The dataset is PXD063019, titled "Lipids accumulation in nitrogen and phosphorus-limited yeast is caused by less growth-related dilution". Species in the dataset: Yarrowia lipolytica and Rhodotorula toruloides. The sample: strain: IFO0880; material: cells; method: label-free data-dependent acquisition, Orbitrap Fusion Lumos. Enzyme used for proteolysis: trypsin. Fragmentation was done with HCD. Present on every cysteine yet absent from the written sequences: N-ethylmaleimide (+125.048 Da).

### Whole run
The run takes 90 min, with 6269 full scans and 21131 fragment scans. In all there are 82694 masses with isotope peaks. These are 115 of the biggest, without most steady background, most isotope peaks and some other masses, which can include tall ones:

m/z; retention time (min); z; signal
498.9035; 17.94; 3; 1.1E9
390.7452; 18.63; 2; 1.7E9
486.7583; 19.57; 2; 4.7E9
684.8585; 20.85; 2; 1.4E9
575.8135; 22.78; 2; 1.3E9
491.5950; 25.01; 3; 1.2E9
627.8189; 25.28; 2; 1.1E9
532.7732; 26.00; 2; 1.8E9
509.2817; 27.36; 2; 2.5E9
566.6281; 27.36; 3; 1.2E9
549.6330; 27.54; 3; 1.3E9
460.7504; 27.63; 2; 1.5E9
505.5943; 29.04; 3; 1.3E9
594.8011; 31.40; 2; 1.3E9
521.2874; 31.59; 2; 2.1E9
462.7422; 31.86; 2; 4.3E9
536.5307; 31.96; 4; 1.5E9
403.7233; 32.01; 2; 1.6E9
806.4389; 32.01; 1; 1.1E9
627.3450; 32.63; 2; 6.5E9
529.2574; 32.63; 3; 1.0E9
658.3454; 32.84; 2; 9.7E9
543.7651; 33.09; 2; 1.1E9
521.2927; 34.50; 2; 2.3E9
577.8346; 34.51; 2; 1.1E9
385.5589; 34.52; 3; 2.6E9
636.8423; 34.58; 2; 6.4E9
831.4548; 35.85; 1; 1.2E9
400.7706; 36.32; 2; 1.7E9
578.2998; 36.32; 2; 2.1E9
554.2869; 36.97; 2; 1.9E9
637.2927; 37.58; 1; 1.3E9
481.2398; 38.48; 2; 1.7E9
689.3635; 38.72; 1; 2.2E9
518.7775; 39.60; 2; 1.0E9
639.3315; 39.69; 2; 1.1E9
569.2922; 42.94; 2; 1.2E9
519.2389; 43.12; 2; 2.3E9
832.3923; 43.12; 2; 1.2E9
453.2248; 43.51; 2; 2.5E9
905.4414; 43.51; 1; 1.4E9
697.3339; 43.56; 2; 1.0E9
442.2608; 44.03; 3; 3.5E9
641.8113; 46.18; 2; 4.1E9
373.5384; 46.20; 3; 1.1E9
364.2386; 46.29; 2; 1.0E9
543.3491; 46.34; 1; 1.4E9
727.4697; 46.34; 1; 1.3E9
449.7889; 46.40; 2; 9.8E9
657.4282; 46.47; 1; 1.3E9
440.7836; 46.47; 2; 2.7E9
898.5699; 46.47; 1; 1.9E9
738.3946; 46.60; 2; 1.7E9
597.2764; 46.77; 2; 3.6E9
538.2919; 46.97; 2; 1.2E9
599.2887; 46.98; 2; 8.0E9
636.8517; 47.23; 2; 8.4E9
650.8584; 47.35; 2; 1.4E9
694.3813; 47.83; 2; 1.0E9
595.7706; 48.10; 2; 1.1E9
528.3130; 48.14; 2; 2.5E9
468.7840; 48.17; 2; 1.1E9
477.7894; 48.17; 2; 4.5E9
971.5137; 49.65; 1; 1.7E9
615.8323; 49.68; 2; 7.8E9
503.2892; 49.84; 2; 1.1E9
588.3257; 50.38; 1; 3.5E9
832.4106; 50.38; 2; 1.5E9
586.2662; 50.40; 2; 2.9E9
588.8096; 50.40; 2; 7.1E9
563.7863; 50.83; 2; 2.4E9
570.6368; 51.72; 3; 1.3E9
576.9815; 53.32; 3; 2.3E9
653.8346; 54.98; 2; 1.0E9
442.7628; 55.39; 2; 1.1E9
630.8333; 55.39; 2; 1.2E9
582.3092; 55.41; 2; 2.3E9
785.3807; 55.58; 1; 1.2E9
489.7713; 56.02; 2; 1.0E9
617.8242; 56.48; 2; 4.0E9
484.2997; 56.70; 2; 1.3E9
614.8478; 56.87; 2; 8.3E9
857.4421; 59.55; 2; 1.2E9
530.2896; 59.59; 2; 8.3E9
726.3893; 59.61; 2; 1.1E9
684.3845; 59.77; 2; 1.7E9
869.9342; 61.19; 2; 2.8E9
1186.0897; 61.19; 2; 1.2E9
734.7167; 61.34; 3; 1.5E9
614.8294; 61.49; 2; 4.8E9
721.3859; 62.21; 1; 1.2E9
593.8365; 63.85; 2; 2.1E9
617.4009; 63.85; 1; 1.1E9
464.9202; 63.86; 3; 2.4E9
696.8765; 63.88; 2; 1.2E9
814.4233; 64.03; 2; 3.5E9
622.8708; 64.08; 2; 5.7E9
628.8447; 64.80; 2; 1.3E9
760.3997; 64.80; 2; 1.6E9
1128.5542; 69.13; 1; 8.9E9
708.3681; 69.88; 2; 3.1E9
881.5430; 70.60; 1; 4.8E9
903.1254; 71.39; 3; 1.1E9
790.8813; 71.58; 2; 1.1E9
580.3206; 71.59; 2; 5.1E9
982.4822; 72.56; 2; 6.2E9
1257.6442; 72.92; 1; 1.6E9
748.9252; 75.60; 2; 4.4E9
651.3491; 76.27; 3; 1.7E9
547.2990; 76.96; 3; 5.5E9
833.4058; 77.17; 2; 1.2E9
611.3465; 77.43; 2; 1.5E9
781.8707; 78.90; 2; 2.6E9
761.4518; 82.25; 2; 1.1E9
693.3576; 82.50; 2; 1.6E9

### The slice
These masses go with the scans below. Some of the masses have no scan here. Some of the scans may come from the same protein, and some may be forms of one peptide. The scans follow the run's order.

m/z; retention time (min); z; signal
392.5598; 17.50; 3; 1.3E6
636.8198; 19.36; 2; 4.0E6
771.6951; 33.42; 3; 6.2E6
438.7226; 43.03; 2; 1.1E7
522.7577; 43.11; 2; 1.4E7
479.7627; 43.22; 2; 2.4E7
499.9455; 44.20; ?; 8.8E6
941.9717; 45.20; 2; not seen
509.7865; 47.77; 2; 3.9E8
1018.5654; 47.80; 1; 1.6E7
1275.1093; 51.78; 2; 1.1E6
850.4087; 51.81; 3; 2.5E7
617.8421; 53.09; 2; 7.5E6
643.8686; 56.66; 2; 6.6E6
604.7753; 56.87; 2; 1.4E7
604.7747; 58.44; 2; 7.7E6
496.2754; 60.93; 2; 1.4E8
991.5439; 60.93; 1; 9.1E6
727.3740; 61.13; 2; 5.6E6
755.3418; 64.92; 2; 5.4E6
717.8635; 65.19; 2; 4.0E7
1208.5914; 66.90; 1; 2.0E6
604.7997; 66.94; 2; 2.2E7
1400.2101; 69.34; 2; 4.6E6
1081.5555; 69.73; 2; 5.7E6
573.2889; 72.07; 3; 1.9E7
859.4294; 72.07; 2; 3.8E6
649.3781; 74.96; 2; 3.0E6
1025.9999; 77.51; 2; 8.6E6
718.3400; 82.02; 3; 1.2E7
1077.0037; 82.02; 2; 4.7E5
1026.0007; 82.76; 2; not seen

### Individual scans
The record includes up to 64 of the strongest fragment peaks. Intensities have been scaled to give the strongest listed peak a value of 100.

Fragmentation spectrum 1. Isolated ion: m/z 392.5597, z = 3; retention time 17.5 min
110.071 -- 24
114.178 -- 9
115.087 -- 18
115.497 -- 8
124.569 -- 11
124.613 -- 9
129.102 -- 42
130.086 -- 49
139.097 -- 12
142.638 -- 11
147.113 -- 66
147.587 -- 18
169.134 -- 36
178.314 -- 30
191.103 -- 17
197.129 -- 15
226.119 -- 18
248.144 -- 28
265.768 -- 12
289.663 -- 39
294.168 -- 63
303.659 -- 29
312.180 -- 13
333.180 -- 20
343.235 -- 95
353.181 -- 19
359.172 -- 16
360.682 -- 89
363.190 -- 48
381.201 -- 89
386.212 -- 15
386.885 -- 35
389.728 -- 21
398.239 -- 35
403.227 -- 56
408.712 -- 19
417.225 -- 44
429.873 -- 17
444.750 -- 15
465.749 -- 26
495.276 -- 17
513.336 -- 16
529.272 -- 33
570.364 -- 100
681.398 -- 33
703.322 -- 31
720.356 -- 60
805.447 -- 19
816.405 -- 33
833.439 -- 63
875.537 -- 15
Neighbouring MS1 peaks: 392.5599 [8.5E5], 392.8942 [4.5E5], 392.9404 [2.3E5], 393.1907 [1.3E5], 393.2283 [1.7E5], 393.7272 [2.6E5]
Fragment assignments:
- y1 +K, 147.113
- y3 +PV, 343.235
- y5 +GL, 513.336
- y6 +G, 570.364
- y8++ +PQ, 398.239
- b2 +RH, 294.168
- b2++, 147.587
- b3 +S, 381.201
- b3++, 191.103
- b5++ +PQ, 303.659
- b7 +GG, 720.356
- b7++, 360.682
- b8 +L, 833.439
- b8++, 417.225
- b9++ +P, 465.749
- y1-H2O, 129.102
- y1-NH3, 130.086
- y7-NH3, 681.398
- y8-NH3++, 389.728
- b3-H2O, 363.190
- b7-NH3, 703.322
- b8-NH3, 816.405
- b8-NH3++, 408.712
- a8, 805.447
- precursor-NH3+++, 386.885
- internal PV-CO, 169.134
- internal PV, 197.129
- internal PQ, 226.119
- immonium H, 110.071
Peptide call: RHSPQGGLPVK (almost certain, 99%)
From: choline-phosphate cytidylyltransferase (Rt10032_c22g6550, A0A511KQA7)

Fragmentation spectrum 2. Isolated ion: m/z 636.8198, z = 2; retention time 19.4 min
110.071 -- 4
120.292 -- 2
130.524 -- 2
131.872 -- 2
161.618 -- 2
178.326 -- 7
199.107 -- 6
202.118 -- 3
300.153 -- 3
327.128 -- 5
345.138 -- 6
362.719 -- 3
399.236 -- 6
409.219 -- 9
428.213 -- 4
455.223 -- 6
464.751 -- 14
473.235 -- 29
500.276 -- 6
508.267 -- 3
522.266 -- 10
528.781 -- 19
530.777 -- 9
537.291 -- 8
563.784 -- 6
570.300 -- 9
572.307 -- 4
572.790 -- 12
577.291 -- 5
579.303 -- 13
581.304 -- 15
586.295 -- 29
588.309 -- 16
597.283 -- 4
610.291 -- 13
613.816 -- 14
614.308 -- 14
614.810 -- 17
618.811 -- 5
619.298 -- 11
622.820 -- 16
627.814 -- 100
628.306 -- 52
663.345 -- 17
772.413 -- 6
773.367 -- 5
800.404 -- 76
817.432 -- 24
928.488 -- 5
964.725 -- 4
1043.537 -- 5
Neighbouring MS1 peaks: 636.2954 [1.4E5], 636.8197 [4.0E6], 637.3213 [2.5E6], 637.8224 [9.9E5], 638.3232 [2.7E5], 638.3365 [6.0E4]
Fragment assignments: nothing assigned
Peptide call: no reliable match

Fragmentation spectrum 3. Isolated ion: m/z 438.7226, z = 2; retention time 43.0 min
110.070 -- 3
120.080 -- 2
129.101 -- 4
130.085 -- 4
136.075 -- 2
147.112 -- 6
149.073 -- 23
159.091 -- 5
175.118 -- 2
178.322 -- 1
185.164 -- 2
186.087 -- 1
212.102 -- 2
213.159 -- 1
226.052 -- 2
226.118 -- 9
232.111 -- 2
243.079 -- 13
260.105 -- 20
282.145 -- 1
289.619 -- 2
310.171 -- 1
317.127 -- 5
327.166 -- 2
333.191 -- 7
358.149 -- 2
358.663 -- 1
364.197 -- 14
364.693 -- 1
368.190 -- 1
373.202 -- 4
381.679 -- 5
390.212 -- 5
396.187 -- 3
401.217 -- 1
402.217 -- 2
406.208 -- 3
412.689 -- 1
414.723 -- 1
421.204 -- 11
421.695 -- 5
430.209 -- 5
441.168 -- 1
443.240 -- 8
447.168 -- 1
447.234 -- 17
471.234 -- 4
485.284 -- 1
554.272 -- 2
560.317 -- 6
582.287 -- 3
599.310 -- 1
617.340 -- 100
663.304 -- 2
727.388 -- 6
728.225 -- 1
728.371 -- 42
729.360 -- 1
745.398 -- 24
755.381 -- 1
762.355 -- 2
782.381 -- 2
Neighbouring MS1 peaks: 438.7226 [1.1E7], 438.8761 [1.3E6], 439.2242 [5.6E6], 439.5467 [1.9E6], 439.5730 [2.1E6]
Fragment assignments:
- y1 +K, 147.112
- y2 +W, 333.191
- y3 +G, 390.212
- y4 +G, 447.234
- y5 +L, 560.317
- y6 +G, 617.340
- y7 +Q, 745.398
- y7++, 373.202
- b2 +MQ, 260.105
- b3 +G, 317.127
- b4 +L, 430.209
- y1-H2O, 129.101
- y1-NH3, 130.085
- y7-NH3, 728.371
- b2-NH3, 243.079
- a2, 232.111
- a4, 402.217
- internal QG, 186.087
- immonium W, 159.091
Peptide call: MQGLGGWK (almost certain, 99%)
From: RHTO0S05e06942g1_1 (RHTO0S_05e06942g, A0A061AU94)

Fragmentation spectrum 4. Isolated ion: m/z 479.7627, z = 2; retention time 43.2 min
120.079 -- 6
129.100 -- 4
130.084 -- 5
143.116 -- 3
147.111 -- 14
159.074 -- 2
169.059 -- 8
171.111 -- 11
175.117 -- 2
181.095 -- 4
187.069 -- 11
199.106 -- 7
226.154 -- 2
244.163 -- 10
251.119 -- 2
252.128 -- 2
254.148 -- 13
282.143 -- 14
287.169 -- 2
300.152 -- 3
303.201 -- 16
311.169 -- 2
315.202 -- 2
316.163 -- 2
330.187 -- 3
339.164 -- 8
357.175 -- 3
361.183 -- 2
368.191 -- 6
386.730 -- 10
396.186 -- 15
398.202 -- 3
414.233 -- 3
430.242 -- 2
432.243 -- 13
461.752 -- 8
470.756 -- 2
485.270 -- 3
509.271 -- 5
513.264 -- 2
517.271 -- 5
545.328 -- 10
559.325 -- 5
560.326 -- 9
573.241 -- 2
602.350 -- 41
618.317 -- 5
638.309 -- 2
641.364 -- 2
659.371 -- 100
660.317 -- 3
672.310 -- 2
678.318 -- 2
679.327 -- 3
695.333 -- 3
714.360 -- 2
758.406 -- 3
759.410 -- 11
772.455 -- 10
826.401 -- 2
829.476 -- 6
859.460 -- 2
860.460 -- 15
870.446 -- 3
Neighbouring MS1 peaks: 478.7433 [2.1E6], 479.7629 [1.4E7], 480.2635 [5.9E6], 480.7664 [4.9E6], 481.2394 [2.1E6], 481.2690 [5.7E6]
Fragment assignments:
- y1 +K, 147.111
- y3 +GV, 303.201
- y4 +E, 432.243
- y5 +L, 545.328
- y6 +G, 602.350
- y7 +G, 659.371
- y7++, 330.187
- y8 +L, 772.455
- y8++, 386.730
- y9 +G, 829.476
- b2 +EG, 187.069
- b3 +L, 300.152
- b4 +G, 357.175
- y1-H2O, 129.100
- y1-NH3, 130.084
- y4-H2O, 414.233
- y7-H2O, 641.364
- b2-H2O, 169.059
- b3-H2O, 282.143
- b4-H2O, 339.164
- b5-H2O, 396.186
- b6-H2O, 509.271
- b7-H2O, 638.309
- b8-H2O, 695.333
- a2, 159.074
- precursor-H2O++, 470.756
- internal GL-CO, 143.116
- internal GL, 171.111
Peptide call: EGLGGLEGVK (almost certain, 99%)
From: Uncharacterized protein (FGENESH: predicted gene_13.10, A0A0K3CL02)

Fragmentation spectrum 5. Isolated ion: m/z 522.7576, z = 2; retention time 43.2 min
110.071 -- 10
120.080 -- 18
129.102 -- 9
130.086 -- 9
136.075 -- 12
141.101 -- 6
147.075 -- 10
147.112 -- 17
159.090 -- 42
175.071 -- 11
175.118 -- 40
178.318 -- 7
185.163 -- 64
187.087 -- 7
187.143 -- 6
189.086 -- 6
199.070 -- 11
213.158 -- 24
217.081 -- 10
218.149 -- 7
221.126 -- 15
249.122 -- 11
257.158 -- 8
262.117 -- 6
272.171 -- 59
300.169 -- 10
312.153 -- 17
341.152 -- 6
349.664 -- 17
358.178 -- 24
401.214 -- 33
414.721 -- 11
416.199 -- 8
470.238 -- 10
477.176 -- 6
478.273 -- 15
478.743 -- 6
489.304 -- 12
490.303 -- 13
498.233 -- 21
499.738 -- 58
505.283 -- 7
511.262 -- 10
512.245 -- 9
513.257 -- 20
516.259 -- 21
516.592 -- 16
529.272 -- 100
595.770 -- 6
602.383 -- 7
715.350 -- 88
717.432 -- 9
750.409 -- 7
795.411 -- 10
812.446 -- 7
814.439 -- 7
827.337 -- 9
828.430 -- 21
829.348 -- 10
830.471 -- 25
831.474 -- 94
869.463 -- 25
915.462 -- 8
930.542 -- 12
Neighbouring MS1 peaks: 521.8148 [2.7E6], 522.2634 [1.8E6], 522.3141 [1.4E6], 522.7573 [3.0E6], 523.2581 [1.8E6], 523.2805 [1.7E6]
Fragment assignments:
- y1 +R, 175.118
- y2 +P, 272.171
- y3 +E, 401.214
- y4 +Q, 529.272
- y5 +W, 715.350
- y5++, 358.178
- y6 +L, 828.430
- y6++, 414.721
- y7 +S, 915.462
- b2 +ES, 217.081
- y4-H2O, 511.262
- y4-NH3, 512.245
- y5-NH3++, 349.664
- b2-H2O, 199.070
- b3-H2O, 312.153
- b4-H2O, 498.233
- a2, 189.086
- internal LW, 300.169
- immonium W, 159.090
Peptide call: ESLWQEPR (almost certain, 98%)
From: BY PROTMAP: gi|472587970|gb|EMS25466.1| a-pheromone processing metallopeptidase ste23 [Rhodosporidium toruloides NP11] gi|647401526|emb|CDR47827.1| RHTO0S15e02498g1_1 [Rhodosporidium toruloides] (FGENESH: predicted gene_7.431, A0A0K3CI54)

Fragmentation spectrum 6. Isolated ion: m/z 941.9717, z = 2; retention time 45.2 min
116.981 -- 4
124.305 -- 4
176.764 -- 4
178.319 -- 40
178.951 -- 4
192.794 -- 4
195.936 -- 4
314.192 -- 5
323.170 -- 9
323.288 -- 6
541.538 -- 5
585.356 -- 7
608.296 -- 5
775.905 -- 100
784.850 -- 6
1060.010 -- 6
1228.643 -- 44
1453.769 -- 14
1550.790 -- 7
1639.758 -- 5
Fragment assignments:
- y5, 585.356
- y12, 1228.643
- y14 +PQ, 1453.769
- y15 +P, 1550.790
- y15++, 775.905
- internal PPQ, 323.170
Peptide call: ASSSPPQPETAASSPILDK (about even, 60%)
From: GTPase activating rab protein (FGENESH: predicted gene_17.25, A0A0K3CVI0), if the peptide is right

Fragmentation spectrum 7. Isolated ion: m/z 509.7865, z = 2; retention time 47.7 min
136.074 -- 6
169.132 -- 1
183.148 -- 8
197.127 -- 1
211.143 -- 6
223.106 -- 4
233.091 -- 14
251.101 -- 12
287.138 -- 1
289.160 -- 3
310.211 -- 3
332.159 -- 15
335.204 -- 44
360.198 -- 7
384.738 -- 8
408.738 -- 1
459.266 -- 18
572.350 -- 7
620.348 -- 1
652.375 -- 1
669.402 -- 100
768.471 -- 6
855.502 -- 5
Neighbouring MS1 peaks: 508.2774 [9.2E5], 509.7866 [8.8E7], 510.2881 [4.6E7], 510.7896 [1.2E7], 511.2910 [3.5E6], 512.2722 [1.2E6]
Fragment assignments:
- y3 +GGR, 289.160
- y4 +A, 360.198
- y5 +V, 459.266
- y6 +I, 572.350
- y7 +P, 669.402
- y7++, 335.204
- y8 +V, 768.471
- y8++, 384.738
- y9 +S, 855.502
- b2 +YS, 251.101
- y7-NH3, 652.375
- b2-H2O, 233.091
- b3-H2O, 332.159
- a2, 223.106
- internal VP-CO, 169.132
- internal PI-CO, 183.148
- internal VP, 197.127
- internal PI, 211.143
- internal VPI, 310.211
- immonium Y, 136.074
Peptide call: YSVPIVAGGR (almost certain, 99%)
From: RNA helicase (FGENESH: predicted gene_2.381, A0A0K3CDW2)

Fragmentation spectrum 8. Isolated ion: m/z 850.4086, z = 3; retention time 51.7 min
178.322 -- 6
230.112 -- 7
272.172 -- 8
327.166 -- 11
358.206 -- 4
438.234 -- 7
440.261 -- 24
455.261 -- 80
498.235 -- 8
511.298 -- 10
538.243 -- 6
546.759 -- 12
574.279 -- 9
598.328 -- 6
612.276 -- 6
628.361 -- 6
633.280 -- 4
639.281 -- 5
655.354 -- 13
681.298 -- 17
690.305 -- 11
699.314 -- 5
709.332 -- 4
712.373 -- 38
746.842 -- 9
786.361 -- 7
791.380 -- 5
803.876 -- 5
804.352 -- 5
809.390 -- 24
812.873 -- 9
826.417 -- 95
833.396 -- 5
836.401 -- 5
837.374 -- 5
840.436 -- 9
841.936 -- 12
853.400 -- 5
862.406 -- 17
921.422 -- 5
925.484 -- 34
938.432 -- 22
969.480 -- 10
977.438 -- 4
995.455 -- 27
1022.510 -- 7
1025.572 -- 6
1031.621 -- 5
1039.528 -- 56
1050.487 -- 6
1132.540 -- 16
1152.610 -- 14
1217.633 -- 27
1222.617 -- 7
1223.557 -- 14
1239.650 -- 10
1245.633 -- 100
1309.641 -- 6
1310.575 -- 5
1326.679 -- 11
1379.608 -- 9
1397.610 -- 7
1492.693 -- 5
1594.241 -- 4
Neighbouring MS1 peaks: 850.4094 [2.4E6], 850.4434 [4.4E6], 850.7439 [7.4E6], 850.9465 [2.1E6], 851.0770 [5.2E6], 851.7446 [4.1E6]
Fragment assignments:
- y2 +PR, 272.172
- y4 +PA, 440.261
- y5 +A, 511.298
- y6 +S, 598.328
- y7 +G, 655.354
- y8 +G, 712.373
- y9 +N, 826.417
- y10 +V, 925.484
- y11 +N, 1039.528
- y12 +L, 1152.610
- y13 +S, 1239.650
- y14 +S, 1326.679
- b2 +TQ, 230.112
- b5 +NGH, 538.243
- b6 +T, 639.281
- b8 +GL, 809.390
- b9 +E, 938.432
- b10 +G, 995.455
- b10++, 498.235
- b11++ +P, 546.759
- b12 +M, 1223.557
- b12++, 612.276
- b13 +S, 1310.575
- b14 +S, 1397.610
- b14++, 699.314
- b16++ +LN, 812.873
- b17++ +V, 862.406
- y11-NH3, 1022.510
- y13-NH3, 1222.617
- y14-NH3, 1309.641
- b8-H2O, 791.380
- b10-H2O, 977.438
- b14-H2O, 1379.608
- b14-H2O++, 690.305
- b15-H2O, 1492.693
- b15-H2O++, 746.842
- b16-H2O++, 803.876
- b16-NH3++, 804.352
- b17-H2O++, 853.400
- internal SAPA, 327.166
Peptide call: TQNGHTGLEGPMSSLNVNGGSAPAPR (almost certain, 99%)
From: RNA helicase (FGENESH: predicted gene_2.381, A0A0K3CDW2)
Likely interfering peptide: RIVQMPDEYLPPNK, 2+, precursor 850.44. Ions: y3 358.206, y4 455.261, b5 628.361, b7 840.436, b8 969.480, b9 1132.540, b10 1245.633

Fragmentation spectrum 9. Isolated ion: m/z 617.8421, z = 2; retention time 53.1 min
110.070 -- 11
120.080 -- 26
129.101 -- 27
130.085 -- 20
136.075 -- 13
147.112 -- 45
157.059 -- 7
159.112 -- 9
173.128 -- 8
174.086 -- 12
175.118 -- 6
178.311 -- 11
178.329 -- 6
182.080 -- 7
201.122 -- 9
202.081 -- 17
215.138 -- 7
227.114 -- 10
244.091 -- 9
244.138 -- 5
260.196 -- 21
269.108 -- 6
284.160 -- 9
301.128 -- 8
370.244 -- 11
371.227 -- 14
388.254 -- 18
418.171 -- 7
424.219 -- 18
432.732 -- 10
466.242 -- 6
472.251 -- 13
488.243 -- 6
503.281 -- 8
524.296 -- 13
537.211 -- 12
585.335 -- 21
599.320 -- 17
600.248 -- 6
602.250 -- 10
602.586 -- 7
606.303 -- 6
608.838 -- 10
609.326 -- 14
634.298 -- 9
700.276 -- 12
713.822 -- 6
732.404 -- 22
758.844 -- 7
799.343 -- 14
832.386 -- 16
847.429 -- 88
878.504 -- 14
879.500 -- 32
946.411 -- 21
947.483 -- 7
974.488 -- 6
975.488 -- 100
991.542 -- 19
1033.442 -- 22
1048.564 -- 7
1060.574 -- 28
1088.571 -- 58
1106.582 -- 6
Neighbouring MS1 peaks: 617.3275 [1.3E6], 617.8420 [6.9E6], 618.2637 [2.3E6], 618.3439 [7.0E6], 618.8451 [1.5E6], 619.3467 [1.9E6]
Fragment assignments:
- y1 +K, 147.112
- y2 +L, 260.196
- y3 +Q, 388.254
- y4 +D, 503.281
- y8, 991.542
- b2 +SR, 244.138
- b4 +VE, 472.251
- b5 +L, 585.335
- b6 +F, 732.404
- b7 +D, 847.429
- b7++, 424.219
- b8 +Q, 975.488
- b8++, 488.243
- b9 +L, 1088.571
- y1-H2O, 129.101
- y1-NH3, 130.085
- y3-H2O, 370.244
- y3-NH3, 371.227
- b2-NH3, 227.114
- a9, 1060.574
- precursor-H2O++, 608.838
- precursor-NH3++, 609.326
- internal DQ, 244.091
- immonium F, 120.080
Peptide call: SRVELFDQLK (almost certain, 99%)
From: Threonine--tRNA ligase, cytoplasmic (AAT19DRAFT_15848, A0A2T0A512)

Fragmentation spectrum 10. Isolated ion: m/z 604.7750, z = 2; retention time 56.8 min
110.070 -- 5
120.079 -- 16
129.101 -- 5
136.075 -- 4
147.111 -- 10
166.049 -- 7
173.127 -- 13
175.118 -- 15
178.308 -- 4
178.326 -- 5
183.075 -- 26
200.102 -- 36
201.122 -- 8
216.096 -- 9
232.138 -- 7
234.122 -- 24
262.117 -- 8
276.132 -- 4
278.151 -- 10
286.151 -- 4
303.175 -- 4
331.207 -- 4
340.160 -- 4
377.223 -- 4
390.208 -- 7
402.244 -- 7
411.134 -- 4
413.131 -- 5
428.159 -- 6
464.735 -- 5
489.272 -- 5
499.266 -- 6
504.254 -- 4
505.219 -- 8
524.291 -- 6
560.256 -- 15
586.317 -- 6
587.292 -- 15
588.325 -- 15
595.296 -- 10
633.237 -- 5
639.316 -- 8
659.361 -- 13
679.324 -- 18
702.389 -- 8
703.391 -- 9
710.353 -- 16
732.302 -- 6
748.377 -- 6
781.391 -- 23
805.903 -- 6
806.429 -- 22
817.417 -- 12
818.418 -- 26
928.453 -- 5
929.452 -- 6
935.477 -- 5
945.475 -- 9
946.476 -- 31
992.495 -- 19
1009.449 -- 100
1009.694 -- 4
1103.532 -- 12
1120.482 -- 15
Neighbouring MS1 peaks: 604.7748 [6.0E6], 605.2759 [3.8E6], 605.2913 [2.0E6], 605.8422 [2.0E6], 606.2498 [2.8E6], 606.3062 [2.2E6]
Fragment assignments:
- y1 +K, 147.111
- y2 +M, 278.151
- y3 +V, 377.223
- y4 +F, 524.291
- y5 +D, 639.316
- y6 +A, 710.353
- y7 +A, 781.391
- y8 +C, 1009.449
- y8++, 505.219
- b2 +AQ, 200.102
- b3 +C, 428.159
- y1-H2O, 129.101
- y9-NH3, 1120.482
- y9-H2O++, 560.256
- b2-NH3, 183.075
- b3-NH3, 411.134
- immonium F, 120.079
Peptide call: AQCAADFVMK (almost certain, 99%)
From: NEDD8-activating enzyme E1 catalytic subunit (RHTO0S_03e08592g, A0A061AMI0)

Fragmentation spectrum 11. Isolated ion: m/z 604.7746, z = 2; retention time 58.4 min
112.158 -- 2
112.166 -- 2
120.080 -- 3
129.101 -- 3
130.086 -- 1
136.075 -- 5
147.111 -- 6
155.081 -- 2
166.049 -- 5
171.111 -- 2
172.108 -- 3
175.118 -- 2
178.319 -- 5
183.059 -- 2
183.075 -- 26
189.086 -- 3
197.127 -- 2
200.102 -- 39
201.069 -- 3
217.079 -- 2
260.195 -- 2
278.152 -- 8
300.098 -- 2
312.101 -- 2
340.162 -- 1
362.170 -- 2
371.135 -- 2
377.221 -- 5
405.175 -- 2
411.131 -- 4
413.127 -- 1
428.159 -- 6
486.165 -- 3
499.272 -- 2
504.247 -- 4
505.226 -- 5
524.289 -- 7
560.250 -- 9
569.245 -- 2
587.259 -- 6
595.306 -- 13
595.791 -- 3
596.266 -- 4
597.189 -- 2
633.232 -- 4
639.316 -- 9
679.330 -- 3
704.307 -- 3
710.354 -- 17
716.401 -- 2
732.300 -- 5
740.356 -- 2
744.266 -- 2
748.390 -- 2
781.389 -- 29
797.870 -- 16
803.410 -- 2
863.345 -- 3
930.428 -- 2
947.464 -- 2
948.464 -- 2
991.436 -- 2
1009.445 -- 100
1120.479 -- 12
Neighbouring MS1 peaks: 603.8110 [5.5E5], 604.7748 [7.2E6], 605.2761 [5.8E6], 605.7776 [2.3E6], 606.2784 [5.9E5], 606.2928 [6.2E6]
The same precursor as scan 10, but 2 min later. Recurring here: scan 10's y2, y3, y4, y5, y6, y7, y8 and y8++.
Fragment assignments:
- y1 +K, 147.111
- y2 +M, 278.152
- y3 +V, 377.221
- y4 +F, 524.289
- y5 +D, 639.316
- y6 +A, 710.354
- y7 +A, 781.389
- y8 +C, 1009.445
- y8++, 505.226
- b2 +AQ, 200.102
- b3 +C, 428.159
- y1-H2O, 129.101
- y1-NH3, 130.086
- y8-H2O, 991.436
- y9-NH3, 1120.479
- y9-H2O++, 560.250
- b2-NH3, 183.075
- b3-NH3, 411.131
- a2, 172.108
- precursor-NH3++, 596.266
- internal CA, 300.098
- internal DFV, 362.170
- internal CAA, 371.135
- internal AADF, 405.175
- internal CAAD, 486.165
- immonium F, 120.080
Peptide call: AQCAADFVMK (almost certain, 99%)
From: NEDD8-activating enzyme E1 catalytic subunit (RHTO0S_03e08592g, A0A061AMI0)

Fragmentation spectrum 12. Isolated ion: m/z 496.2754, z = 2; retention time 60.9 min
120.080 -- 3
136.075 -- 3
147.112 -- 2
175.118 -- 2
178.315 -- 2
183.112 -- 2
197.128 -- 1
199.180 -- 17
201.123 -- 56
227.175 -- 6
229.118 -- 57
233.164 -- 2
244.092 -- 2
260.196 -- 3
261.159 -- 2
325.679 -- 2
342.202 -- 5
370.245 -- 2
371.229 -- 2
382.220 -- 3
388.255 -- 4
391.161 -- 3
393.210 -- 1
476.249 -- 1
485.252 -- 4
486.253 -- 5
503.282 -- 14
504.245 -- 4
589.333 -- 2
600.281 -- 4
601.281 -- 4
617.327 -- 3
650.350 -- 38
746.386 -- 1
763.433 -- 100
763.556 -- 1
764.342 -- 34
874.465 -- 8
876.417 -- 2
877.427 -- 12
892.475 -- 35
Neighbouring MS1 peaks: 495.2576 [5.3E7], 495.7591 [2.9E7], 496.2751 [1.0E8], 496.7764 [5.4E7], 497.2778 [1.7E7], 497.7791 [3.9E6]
Compared with scan 9, this peptide measures about 243.13 Da lighter. The peaks in common include scan 9's y1, y2, y3 and y4. Moved by the same mass: that scan's b4 to 229.118 (b2 here), b5 to 342.202 (b3 here).
Fragment assignments:
- y1 +K, 147.112
- y2 +L, 260.196
- y3 +Q, 388.255
- y4 +D, 503.282
- y5 +F, 650.350
- y5++, 325.679
- y6 +L, 763.433
- y6++, 382.220
- y7 +E, 892.475
- b2 +VE, 229.118
- b3 +L, 342.202
- y3-H2O, 370.245
- y3-NH3, 371.229
- y4-NH3, 486.253
- y7-H2O, 874.465
- a2, 201.123
- internal LF-CO, 233.164
- internal DQ, 244.092
- internal LF, 261.159
- internal FDQ, 391.161
- internal LFDQ, 504.245
- immonium F, 120.080
Peptide call: VELFDQLK (almost certain, 99%)
From: Threonine--tRNA ligase, cytoplasmic (AAT19DRAFT_15848, A0A2T0A512)

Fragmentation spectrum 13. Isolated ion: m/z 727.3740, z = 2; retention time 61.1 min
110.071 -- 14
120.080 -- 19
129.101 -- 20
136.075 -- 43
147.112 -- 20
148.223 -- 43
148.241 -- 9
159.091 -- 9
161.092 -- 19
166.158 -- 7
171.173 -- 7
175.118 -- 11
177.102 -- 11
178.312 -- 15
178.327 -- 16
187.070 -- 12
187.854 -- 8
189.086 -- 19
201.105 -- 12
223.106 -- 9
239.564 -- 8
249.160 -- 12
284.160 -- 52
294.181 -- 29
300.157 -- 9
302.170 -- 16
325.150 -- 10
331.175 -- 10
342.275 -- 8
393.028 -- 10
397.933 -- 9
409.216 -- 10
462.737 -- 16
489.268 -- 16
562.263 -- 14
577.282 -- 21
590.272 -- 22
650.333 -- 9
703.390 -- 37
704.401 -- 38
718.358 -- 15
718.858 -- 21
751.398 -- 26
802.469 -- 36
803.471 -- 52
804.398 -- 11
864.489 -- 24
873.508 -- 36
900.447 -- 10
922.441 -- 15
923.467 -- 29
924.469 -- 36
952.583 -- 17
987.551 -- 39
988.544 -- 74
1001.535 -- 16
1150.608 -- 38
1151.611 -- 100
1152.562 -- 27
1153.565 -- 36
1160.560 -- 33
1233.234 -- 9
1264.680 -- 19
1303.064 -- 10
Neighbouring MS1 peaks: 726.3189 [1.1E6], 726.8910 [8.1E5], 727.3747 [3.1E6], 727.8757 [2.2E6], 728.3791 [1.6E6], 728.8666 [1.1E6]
Fragment assignments:
- y1 +K, 147.112
- y2 +F, 294.181
- y3 +D, 409.216
- y6 +TLQ, 751.398
- y7 +I, 864.489
- y8 +H, 1001.535
- b3 +IN(-nh3)N, 325.150
- b5 +QH, 590.272
- b7 +IT, 804.398
- b10 +LQD, 1160.560
- y1-H2O, 129.101
- b8-NH3, 900.447
- precursor-H2O++, 718.358
- precursor-NH3++, 718.858
- immonium H, 110.071
- immonium F, 120.080
Peptide call: IN(-nh3)NQHITLQDFK (less likely, 30%); or INN(-nh3)QHITLQDFK (less likely, 30%); or INNQ(-nh3)HITLQDFK (less likely, 15%)
These differ only in where the modification sits.
From: RHTO0S05e06942g1_1 (RHTO0S_05e06942g, A0A061AU94), if the peptide is right

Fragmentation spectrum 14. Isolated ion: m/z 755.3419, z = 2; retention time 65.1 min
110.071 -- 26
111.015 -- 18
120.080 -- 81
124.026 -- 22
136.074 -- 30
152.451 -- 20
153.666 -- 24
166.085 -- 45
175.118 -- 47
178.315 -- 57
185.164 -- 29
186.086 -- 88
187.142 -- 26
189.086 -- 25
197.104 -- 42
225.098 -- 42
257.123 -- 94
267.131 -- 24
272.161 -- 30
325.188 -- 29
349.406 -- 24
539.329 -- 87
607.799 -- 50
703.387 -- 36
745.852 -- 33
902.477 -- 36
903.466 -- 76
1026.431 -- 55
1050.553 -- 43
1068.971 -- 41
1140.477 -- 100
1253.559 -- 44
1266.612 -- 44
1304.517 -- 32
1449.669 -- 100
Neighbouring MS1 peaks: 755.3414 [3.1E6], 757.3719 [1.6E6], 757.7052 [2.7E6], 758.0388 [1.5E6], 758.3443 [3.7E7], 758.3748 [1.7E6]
Fragment assignments:
- y1 +F, 166.085
- y2 +T, 267.131
- y9, 1026.431
- y10 +N, 1140.477
- y11 +I, 1253.559
- b2 +AN, 186.086
- b3 +A, 257.123
- immonium H, 110.071
- immonium F, 120.080
Peptide call: ANAINFGMHEASTF (highly likely, 90%)
From: Proteophosphoglycan ppg4 (FGENESH: predicted gene_1.33, A0A0K3C695)

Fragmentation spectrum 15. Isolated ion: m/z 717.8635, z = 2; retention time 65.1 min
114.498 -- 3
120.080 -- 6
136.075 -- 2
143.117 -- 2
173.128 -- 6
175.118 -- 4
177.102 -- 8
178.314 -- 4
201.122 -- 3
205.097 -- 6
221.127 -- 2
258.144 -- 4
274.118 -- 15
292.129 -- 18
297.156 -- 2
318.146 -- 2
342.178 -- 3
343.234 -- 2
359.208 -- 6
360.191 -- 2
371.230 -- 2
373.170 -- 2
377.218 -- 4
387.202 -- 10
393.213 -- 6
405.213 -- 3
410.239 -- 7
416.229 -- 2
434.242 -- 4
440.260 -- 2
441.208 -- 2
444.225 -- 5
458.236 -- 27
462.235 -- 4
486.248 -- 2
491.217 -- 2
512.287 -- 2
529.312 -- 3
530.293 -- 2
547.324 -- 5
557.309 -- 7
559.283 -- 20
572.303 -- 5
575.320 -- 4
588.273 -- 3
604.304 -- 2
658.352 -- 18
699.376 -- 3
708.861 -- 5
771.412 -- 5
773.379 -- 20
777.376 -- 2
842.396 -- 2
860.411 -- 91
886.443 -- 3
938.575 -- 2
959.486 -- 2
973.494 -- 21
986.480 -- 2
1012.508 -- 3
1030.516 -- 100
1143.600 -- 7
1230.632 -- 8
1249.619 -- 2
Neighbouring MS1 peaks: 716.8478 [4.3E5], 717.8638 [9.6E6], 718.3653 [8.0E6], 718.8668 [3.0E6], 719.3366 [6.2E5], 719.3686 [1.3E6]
Fragment assignments:
- y1 +R, 175.118
- y4 +PGE, 458.236
- y5 +T, 559.283
- y6 +V, 658.352
- y7 +D, 773.379
- y8 +S, 860.411
- y9 +I, 973.494
- y10 +G, 1030.516
- y11 +I, 1143.600
- y11++, 572.303
- y12 +S, 1230.632
- b2 +GF, 205.097
- b3 +S, 292.129
- b4 +I, 405.213
- b5 +G, 462.235
- b6 +I, 575.320
- b8 +SD, 777.376
- y4-NH3, 441.208
- y8-H2O, 842.396
- y10-H2O, 1012.508
- b3-H2O, 274.118
- b4-H2O, 387.202
- b5-H2O, 444.225
- b6-H2O, 557.309
- b10-H2O, 959.486
- a2, 177.102
- a4, 377.218
- a5, 434.242
- a6, 547.324
- precursor-H2O++, 708.861
- internal SI-CO, 173.128
- internal SI, 201.122
- internal SIG, 258.144
- internal SIGI, 371.230
- internal GISD, 373.170
- immonium F, 120.080
Peptide call: GFSIGISDVTPGER (almost certain, 99%)
From: DNA-directed RNA polymerase subunit (FGENESH: predicted gene_5.196, A0A0K3CE40)

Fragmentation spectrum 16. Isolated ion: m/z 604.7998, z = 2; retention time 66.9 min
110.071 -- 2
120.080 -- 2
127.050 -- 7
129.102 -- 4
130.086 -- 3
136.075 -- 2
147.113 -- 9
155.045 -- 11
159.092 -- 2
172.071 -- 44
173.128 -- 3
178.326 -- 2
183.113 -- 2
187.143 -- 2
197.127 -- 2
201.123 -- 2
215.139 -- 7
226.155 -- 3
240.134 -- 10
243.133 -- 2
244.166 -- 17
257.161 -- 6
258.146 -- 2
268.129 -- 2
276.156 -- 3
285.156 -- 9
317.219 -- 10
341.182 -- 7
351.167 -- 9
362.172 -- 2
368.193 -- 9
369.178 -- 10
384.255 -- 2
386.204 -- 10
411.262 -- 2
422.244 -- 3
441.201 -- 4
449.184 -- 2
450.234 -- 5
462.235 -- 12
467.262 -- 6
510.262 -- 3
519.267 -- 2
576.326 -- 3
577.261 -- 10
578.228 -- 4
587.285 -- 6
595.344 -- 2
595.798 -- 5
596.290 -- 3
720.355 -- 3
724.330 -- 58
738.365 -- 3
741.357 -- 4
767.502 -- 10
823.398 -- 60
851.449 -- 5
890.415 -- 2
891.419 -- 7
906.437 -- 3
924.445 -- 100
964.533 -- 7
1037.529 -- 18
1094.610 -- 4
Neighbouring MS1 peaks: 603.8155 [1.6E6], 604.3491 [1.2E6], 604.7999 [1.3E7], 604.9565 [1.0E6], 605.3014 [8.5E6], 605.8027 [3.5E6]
Fragment assignments:
- y1 +K, 147.113
- y2 +E, 276.156
- y3 +W, 462.235
- y4 +D, 577.261
- y5 +F, 724.330
- y6 +V, 823.398
- y7 +T, 924.445
- y8 +I, 1037.529
- y8++, 519.267
- b2 +GN, 172.071
- b3 +I, 285.156
- b4 +T, 386.204
- y1-H2O, 129.102
- y1-NH3, 130.086
- y2-H2O, 258.146
- y7-H2O, 906.437
- y8-H2O++, 510.262
- b2-NH3, 155.045
- b3-NH3, 268.129
- b4-H2O, 368.193
- b4-NH3, 369.178
- b5-H2O, 467.262
- a3, 257.161
- precursor-H2O++, 595.798
- precursor-NH3++, 596.290
- internal TV-CO, 173.128
- internal TV-H2O, 183.113
- internal IT-CO, 187.143
- internal IT-H2O, 197.127
- internal TV, 201.123
- internal IT, 215.139
- internal VFD, 362.172
- internal FDW, 449.184
- internal FDWE, 578.228
- immonium F, 120.080
- immonium W, 159.092
Peptide call: GNITVFDWEK (almost certain, 99%)
From: WD-repeat protein mip1 (FGENESH: predicted gene_5.459, A0A0K3CDQ7)

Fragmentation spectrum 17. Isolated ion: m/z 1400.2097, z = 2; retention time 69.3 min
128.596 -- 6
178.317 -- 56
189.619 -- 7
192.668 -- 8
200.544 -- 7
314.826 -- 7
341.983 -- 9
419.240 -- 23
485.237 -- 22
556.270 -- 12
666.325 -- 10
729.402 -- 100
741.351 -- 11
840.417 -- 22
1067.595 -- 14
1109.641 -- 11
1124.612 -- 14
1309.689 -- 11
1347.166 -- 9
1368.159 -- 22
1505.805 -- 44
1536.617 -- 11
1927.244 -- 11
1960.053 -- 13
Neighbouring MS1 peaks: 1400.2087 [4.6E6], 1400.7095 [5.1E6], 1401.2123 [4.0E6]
Fragment assignments:
- y3 +PFR, 419.240
- y6 +PNV, 729.402
- y9 +PQI, 1067.595
- y10 +G, 1124.612
- y12 +NA, 1309.689
- y14 +PV, 1505.805
- b6, 485.237
- b7 +A, 556.270
- b9 +QG, 741.351
- b10 +V, 840.417
- b8-H2O, 666.325
Peptide call: EAAAAAAQGVGPDGQPVNAGPQIPNVPFR (highly likely, 90%)
From: WD-repeat protein mip1 (FGENESH: predicted gene_5.459, A0A0K3CDQ7)

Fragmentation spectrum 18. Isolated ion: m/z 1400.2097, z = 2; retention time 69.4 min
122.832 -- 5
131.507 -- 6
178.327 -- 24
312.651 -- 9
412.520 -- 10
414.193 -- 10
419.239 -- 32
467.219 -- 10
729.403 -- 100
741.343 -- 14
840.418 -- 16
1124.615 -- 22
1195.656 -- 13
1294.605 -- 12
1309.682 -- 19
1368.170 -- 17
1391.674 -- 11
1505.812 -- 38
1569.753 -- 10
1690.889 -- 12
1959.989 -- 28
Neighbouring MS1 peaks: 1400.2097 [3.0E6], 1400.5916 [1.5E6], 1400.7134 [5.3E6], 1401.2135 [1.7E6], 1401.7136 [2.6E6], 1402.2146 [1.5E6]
Same precursor as scan 17 and at about the same time. The peaks in common include that scan's b9, b10, y3, y6, y10, y12 and y14.
Fragment assignments:
- y3 +PFR, 419.239
- y6 +PNV, 729.403
- y10, 1124.615
- y11 +A, 1195.656
- y12 +N, 1309.682
- y14 +PV, 1505.812
- y16 +GQ, 1690.889
- y19 +GPD, 1959.989
- b5, 414.193
- b9, 741.343
- b10 +V, 840.418
- b15, 1294.605
- b16 +P, 1391.674
- b6-H2O, 467.219
Peptide call: EAAAAAAQGVGPDGQPVNAGPQIPNVPFR (highly likely, 90%)
From: WD-repeat protein mip1 (FGENESH: predicted gene_5.459, A0A0K3CDQ7)

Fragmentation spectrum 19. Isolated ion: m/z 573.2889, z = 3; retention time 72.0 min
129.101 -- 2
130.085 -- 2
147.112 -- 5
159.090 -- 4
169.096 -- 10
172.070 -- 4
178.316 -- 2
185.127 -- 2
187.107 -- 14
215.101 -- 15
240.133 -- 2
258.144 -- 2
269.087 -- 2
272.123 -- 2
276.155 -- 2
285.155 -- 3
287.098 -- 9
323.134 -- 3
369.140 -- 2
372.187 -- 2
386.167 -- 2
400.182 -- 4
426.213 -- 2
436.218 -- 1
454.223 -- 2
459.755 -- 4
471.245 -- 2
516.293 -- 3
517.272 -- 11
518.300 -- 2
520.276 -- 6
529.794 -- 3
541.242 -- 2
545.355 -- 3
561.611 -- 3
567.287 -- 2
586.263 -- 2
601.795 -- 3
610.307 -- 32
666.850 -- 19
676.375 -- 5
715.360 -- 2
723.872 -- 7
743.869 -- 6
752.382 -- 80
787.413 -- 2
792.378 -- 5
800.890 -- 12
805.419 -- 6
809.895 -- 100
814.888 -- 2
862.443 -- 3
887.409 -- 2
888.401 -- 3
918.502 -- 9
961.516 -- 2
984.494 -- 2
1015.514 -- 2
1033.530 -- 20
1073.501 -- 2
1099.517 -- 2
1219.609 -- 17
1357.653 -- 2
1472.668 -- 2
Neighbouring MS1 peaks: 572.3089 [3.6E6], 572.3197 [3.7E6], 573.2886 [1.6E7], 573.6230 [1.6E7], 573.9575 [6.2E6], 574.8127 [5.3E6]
Fragment assignments:
- y1 +K, 147.112
- y2 +E, 276.155
- y4 +PF, 520.276
- y5 +R, 676.375
- y6 +E, 805.419
- y7 +L, 918.502
- y7++, 459.755
- y8 +D, 1033.530
- y8++, 517.272
- y9 +W, 1219.609
- y9++, 610.307
- y10++ +L, 666.850
- y11++ +N, 723.872
- y12++ +G, 752.382
- y13++ +D, 809.895
- b2 +VD, 215.101
- b3 +G, 272.123
- b4 +N, 386.167
- y1-H2O, 129.101
- y1-NH3, 130.085
- y2-H2O, 258.144
- y6-H2O, 787.413
- y8-H2O, 1015.514
- y9-NH3++, 601.795
- y11-NH3++, 715.360
- y12-NH3++, 743.869
- y13-H2O++, 800.890
- b4-NH3, 369.140
- a2, 187.107
- precursor-H2O+++, 567.287
- internal GN, 172.070
- internal GNL, 285.155
- internal DGN, 287.098
- internal DGNL, 400.182
- immonium W, 159.090
Peptide call: VDGNLWDLERPFEK (almost certain, 99%)
From: Threonine--tRNA ligase, cytoplasmic (AAT19DRAFT_15848, A0A2T0A512)

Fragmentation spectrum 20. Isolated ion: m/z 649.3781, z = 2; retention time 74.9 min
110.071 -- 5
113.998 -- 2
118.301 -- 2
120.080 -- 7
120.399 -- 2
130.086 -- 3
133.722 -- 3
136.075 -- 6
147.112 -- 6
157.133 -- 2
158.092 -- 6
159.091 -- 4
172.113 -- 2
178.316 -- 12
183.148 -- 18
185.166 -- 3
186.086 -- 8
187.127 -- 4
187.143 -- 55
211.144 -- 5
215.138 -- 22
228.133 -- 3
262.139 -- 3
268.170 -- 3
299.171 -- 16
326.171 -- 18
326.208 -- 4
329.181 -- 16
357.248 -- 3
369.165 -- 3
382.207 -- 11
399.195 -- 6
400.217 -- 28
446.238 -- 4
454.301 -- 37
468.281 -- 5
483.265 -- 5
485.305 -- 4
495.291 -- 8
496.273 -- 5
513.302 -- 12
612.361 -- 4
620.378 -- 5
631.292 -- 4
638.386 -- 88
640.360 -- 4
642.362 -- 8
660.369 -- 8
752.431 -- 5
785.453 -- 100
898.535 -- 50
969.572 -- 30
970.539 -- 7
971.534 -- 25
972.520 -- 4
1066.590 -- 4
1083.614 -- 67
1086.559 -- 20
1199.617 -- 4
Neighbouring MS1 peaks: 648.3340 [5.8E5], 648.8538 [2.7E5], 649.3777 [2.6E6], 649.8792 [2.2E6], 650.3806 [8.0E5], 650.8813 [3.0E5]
Fragment assignments:
- y1 +K, 147.112
- y3 +PI, 357.248
- y4 +P, 454.301
- y6 +PS, 638.386
- y7 +F, 785.453
- y8 +L, 898.535
- y9 +A, 969.572
- y10 +N, 1083.614
- b2 +TL, 215.138
- b3 +N, 329.181
- b4 +A, 400.217
- b5 +L, 513.302
- b6 +F, 660.369
- y1-NH3, 130.086
- y6-H2O, 620.378
- y10-NH3, 1066.590
- b4-H2O, 382.207
- b5-H2O, 495.291
- b5-NH3, 496.273
- b6-H2O, 642.362
- a2, 187.143
- a5, 485.305
- internal NA-CO, 158.092
- internal PI-CO, 183.148
- internal NA, 186.086
- internal PI, 211.144
- internal LN, 228.133
- internal LNA, 299.171
- internal NALF, 446.238
- immonium F, 120.080
Peptide call: TLNALFPSPPIK (almost certain, 99%)
From: Ubiquinone biosynthesis protein (FGENESH: predicted gene_9.97, A0A0K3CKD1)

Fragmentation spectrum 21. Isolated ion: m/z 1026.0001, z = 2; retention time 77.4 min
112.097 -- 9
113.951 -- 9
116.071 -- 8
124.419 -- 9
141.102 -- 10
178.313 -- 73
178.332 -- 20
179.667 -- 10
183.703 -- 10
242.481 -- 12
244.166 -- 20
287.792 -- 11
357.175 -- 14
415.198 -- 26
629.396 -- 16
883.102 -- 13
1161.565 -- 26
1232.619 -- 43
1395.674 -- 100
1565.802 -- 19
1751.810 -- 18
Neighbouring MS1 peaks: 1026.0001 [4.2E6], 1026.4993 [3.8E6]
Fragment assignments:
- y2 +PK, 244.166
- y11, 1161.565
- y12 +A, 1232.619
- y13 +Y, 1395.674
- y17, 1751.810
- b3 +LWD, 415.198
- internal DAGI, 357.175
Peptide call: LWDAGIYADADLSDSTLPK (highly likely, 90%)
From: Threonine--tRNA ligase, cytoplasmic (AAT19DRAFT_15848, A0A2T0A512)

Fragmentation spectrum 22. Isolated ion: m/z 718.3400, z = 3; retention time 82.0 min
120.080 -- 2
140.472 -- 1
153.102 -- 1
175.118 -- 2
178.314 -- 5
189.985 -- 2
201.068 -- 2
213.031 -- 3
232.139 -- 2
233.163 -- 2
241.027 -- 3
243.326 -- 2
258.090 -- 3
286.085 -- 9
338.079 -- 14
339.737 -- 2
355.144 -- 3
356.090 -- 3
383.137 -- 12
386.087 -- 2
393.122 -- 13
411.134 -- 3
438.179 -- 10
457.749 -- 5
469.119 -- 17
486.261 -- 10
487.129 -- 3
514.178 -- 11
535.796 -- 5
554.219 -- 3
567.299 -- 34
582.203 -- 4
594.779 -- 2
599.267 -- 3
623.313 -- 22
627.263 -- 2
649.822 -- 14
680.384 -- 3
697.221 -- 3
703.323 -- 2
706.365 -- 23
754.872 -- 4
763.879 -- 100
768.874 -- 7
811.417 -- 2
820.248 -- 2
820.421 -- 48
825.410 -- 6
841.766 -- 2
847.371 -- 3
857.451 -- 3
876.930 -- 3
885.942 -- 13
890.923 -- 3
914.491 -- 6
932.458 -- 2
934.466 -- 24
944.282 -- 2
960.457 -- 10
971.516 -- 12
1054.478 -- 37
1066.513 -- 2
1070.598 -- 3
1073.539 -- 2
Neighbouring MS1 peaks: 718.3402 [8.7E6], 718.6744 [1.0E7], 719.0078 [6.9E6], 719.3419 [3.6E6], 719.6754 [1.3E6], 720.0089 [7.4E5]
Fragment assignments:
- y1 +R, 175.118
- y2 +G, 232.139
- y5 +PHT, 567.299
- y6 +I, 680.384
- y8 +PH, 914.491
- y8++, 457.749
- y9 +G, 971.516
- y9++, 486.261
- y10++ +V, 535.796
- y11++ +C, 649.822
- y12++ +L, 706.365
- y13++ +D, 763.879
- y14++ +I, 820.421
- y15++ +M, 885.942
- y16++ +P, 934.466
- y16+++, 623.313
- b2 +CG, 286.085
- b3 +P, 383.137
- b4 +M, 514.178
- b5 +I, 627.263
- y13-H2O++, 754.872
- y14-H2O++, 811.417
- y15-H2O++, 876.930
- a1, 201.068
- a2, 258.090
- a3, 355.144
- a5, 599.267
Peptide call: CGPMIDLCVGPHIPHTGR (almost certain, 99%)
From: Threonine--tRNA ligase, cytoplasmic (AAT19DRAFT_15848, A0A2T0A512)

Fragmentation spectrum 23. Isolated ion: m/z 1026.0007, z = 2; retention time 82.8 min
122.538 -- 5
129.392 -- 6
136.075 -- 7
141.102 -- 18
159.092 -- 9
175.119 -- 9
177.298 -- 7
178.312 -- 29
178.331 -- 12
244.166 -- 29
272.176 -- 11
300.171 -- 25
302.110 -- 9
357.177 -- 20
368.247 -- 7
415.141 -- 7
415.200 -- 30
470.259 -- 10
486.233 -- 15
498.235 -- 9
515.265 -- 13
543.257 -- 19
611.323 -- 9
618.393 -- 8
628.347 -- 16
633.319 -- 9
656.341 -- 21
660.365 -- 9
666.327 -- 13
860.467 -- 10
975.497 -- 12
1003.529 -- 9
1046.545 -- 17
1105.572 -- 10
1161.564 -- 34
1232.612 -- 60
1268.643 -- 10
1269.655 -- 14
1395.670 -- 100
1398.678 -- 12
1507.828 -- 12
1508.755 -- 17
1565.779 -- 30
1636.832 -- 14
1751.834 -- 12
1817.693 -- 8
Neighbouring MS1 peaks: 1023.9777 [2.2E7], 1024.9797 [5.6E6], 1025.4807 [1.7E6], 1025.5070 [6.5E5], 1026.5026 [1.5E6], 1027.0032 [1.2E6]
The same precursor as scan 21, but 5 min later. The peaks in common include scan 21's b3, y2, y11, y12, y13 and y17.
Fragment assignments:
- y2 +PK, 244.166
- y6, 660.365
- y8 +LS, 860.467
- y9 +D, 975.497
- y10 +A, 1046.545
- y11 +D, 1161.564
- y12 +A, 1232.612
- y13 +Y, 1395.670
- y14 +I, 1508.755
- y15 +G, 1565.779
- y16 +A, 1636.832
- y17 +D, 1751.834
- b2 +LW, 300.171
- b3 +D, 415.200
- b4 +A, 486.233
- b5 +G, 543.257
- b6 +I, 656.341
- y10-NH3++, 515.265
- a2, 272.176
- a6, 628.347
- internal DAGI, 357.177
- immonium Y, 136.075
- immonium W, 159.092
Peptide call: LWDAGIYADADLSDSTLPK (almost certain, 99%)
From: Threonine--tRNA ligase, cytoplasmic (AAT19DRAFT_15848, A0A2T0A512)

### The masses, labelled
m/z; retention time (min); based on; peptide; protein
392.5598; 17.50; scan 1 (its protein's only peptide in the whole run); RHSPQGGLPVK; choline-phosphate cytidylyltransferase (A0A511KQA7) (rests on one peptide)
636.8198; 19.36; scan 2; unlabelled; -
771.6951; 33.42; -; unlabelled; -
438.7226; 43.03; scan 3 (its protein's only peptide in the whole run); MQGLGGWK; RHTO0S05e06942g1_1 (A0A061AU94) (rests on one peptide)
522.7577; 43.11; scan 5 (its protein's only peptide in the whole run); ESLWQEPR; BY PROTMAP: gi|472587970|gb|EMS25466.1| a-pheromone processing metallopeptidase ste23 [Rhodosporidium toruloides NP11] gi|647401526|emb|CDR47827.1| RHTO0S15e02498g1_1 [Rhodosporidium toruloides] (A0A0K3CI54) (rests on one peptide)
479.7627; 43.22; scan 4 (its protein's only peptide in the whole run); EGLGGLEGVK; Uncharacterized protein (A0A0K3CL02) (rests on one peptide)
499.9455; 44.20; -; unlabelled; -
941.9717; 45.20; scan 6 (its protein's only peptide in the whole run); ASSSPPQPETAASSPILDK (uncertain); GTPase activating rab protein (A0A0K3CVI0), if the peptide is right (rests on one peptide)
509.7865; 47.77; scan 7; YSVPIVAGGR; RNA helicase (A0A0K3CDW2)
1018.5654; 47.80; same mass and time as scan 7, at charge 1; YSVPIVAGGR; RNA helicase (A0A0K3CDW2)
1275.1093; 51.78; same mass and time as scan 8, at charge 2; TQNGHTGLEGPMSSLNVNGGSAPAPR; RNA helicase (A0A0K3CDW2)
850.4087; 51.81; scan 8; TQNGHTGLEGPMSSLNVNGGSAPAPR; RNA helicase (A0A0K3CDW2)
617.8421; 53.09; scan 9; SRVELFDQLK; Threonine--tRNA ligase, cytoplasmic (A0A2T0A512)
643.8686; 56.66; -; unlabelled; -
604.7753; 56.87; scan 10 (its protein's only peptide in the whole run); AQCAADFVMK; NEDD8-activating enzyme E1 catalytic subunit (A0A061AMI0) (rests on one peptide)
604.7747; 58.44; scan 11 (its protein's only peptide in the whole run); AQCAADFVMK; NEDD8-activating enzyme E1 catalytic subunit (A0A061AMI0) (rests on one peptide)
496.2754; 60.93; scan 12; VELFDQLK; Threonine--tRNA ligase, cytoplasmic (A0A2T0A512)
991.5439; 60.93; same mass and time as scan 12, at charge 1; VELFDQLK; Threonine--tRNA ligase, cytoplasmic (A0A2T0A512)
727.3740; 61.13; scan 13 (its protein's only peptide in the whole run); IN(-nh3)NQHITLQDFK (only a guess); RHTO0S05e06942g1_1 (A0A061AU94), if the peptide is right (rests on one peptide)
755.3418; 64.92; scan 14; ANAINFGMHEASTF; Proteophosphoglycan ppg4 (A0A0K3C695)
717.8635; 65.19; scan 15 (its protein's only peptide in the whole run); GFSIGISDVTPGER; DNA-directed RNA polymerase subunit (A0A0K3CE40) (rests on one peptide)
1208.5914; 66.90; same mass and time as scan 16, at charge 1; GNITVFDWEK; WD-repeat protein mip1 (A0A0K3CDQ7)
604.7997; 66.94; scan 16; GNITVFDWEK; WD-repeat protein mip1 (A0A0K3CDQ7)
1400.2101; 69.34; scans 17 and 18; EAAAAAAQGVGPDGQPVNAGPQIPNVPFR; WD-repeat protein mip1 (A0A0K3CDQ7)
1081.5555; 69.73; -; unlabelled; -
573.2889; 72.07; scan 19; VDGNLWDLERPFEK; Threonine--tRNA ligase, cytoplasmic (A0A2T0A512)
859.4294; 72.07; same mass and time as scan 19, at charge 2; VDGNLWDLERPFEK; Threonine--tRNA ligase, cytoplasmic (A0A2T0A512)
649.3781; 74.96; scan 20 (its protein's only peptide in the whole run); TLNALFPSPPIK; Ubiquinone biosynthesis protein (A0A0K3CKD1) (rests on one peptide)
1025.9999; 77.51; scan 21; LWDAGIYADADLSDSTLPK; Threonine--tRNA ligase, cytoplasmic (A0A2T0A512)
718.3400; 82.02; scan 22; CGPMIDLCVGPHIPHTGR; Threonine--tRNA ligase, cytoplasmic (A0A2T0A512)
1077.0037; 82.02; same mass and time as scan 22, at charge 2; CGPMIDLCVGPHIPHTGR; Threonine--tRNA ligase, cytoplasmic (A0A2T0A512)
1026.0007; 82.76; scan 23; LWDAGIYADADLSDSTLPK; Threonine--tRNA ligase, cytoplasmic (A0A2T0A512)

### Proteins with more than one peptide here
- Scans 7 and 8: 2 peptides of RNA helicase (FGENESH: predicted gene_2.381, A0A0K3CDW2). These scans cover residues 2-27 and 203-212 of its 659 residues.
- Scans 9, 12, 19, 21, 22 and 23: 5 peptides of Threonine--tRNA ligase, cytoplasmic (AAT19DRAFT_15848, A0A2T0A512). These scans cover residues 105-114, 168-181, 302-319 and 696-714 of its 781 residues.
- Scans 16, 17 and 18: 2 peptides of WD-repeat protein mip1 (FGENESH: predicted gene_5.459, A0A0K3CDQ7). These scans cover residues 280-308 and 1184-1193 of its 1509 residues.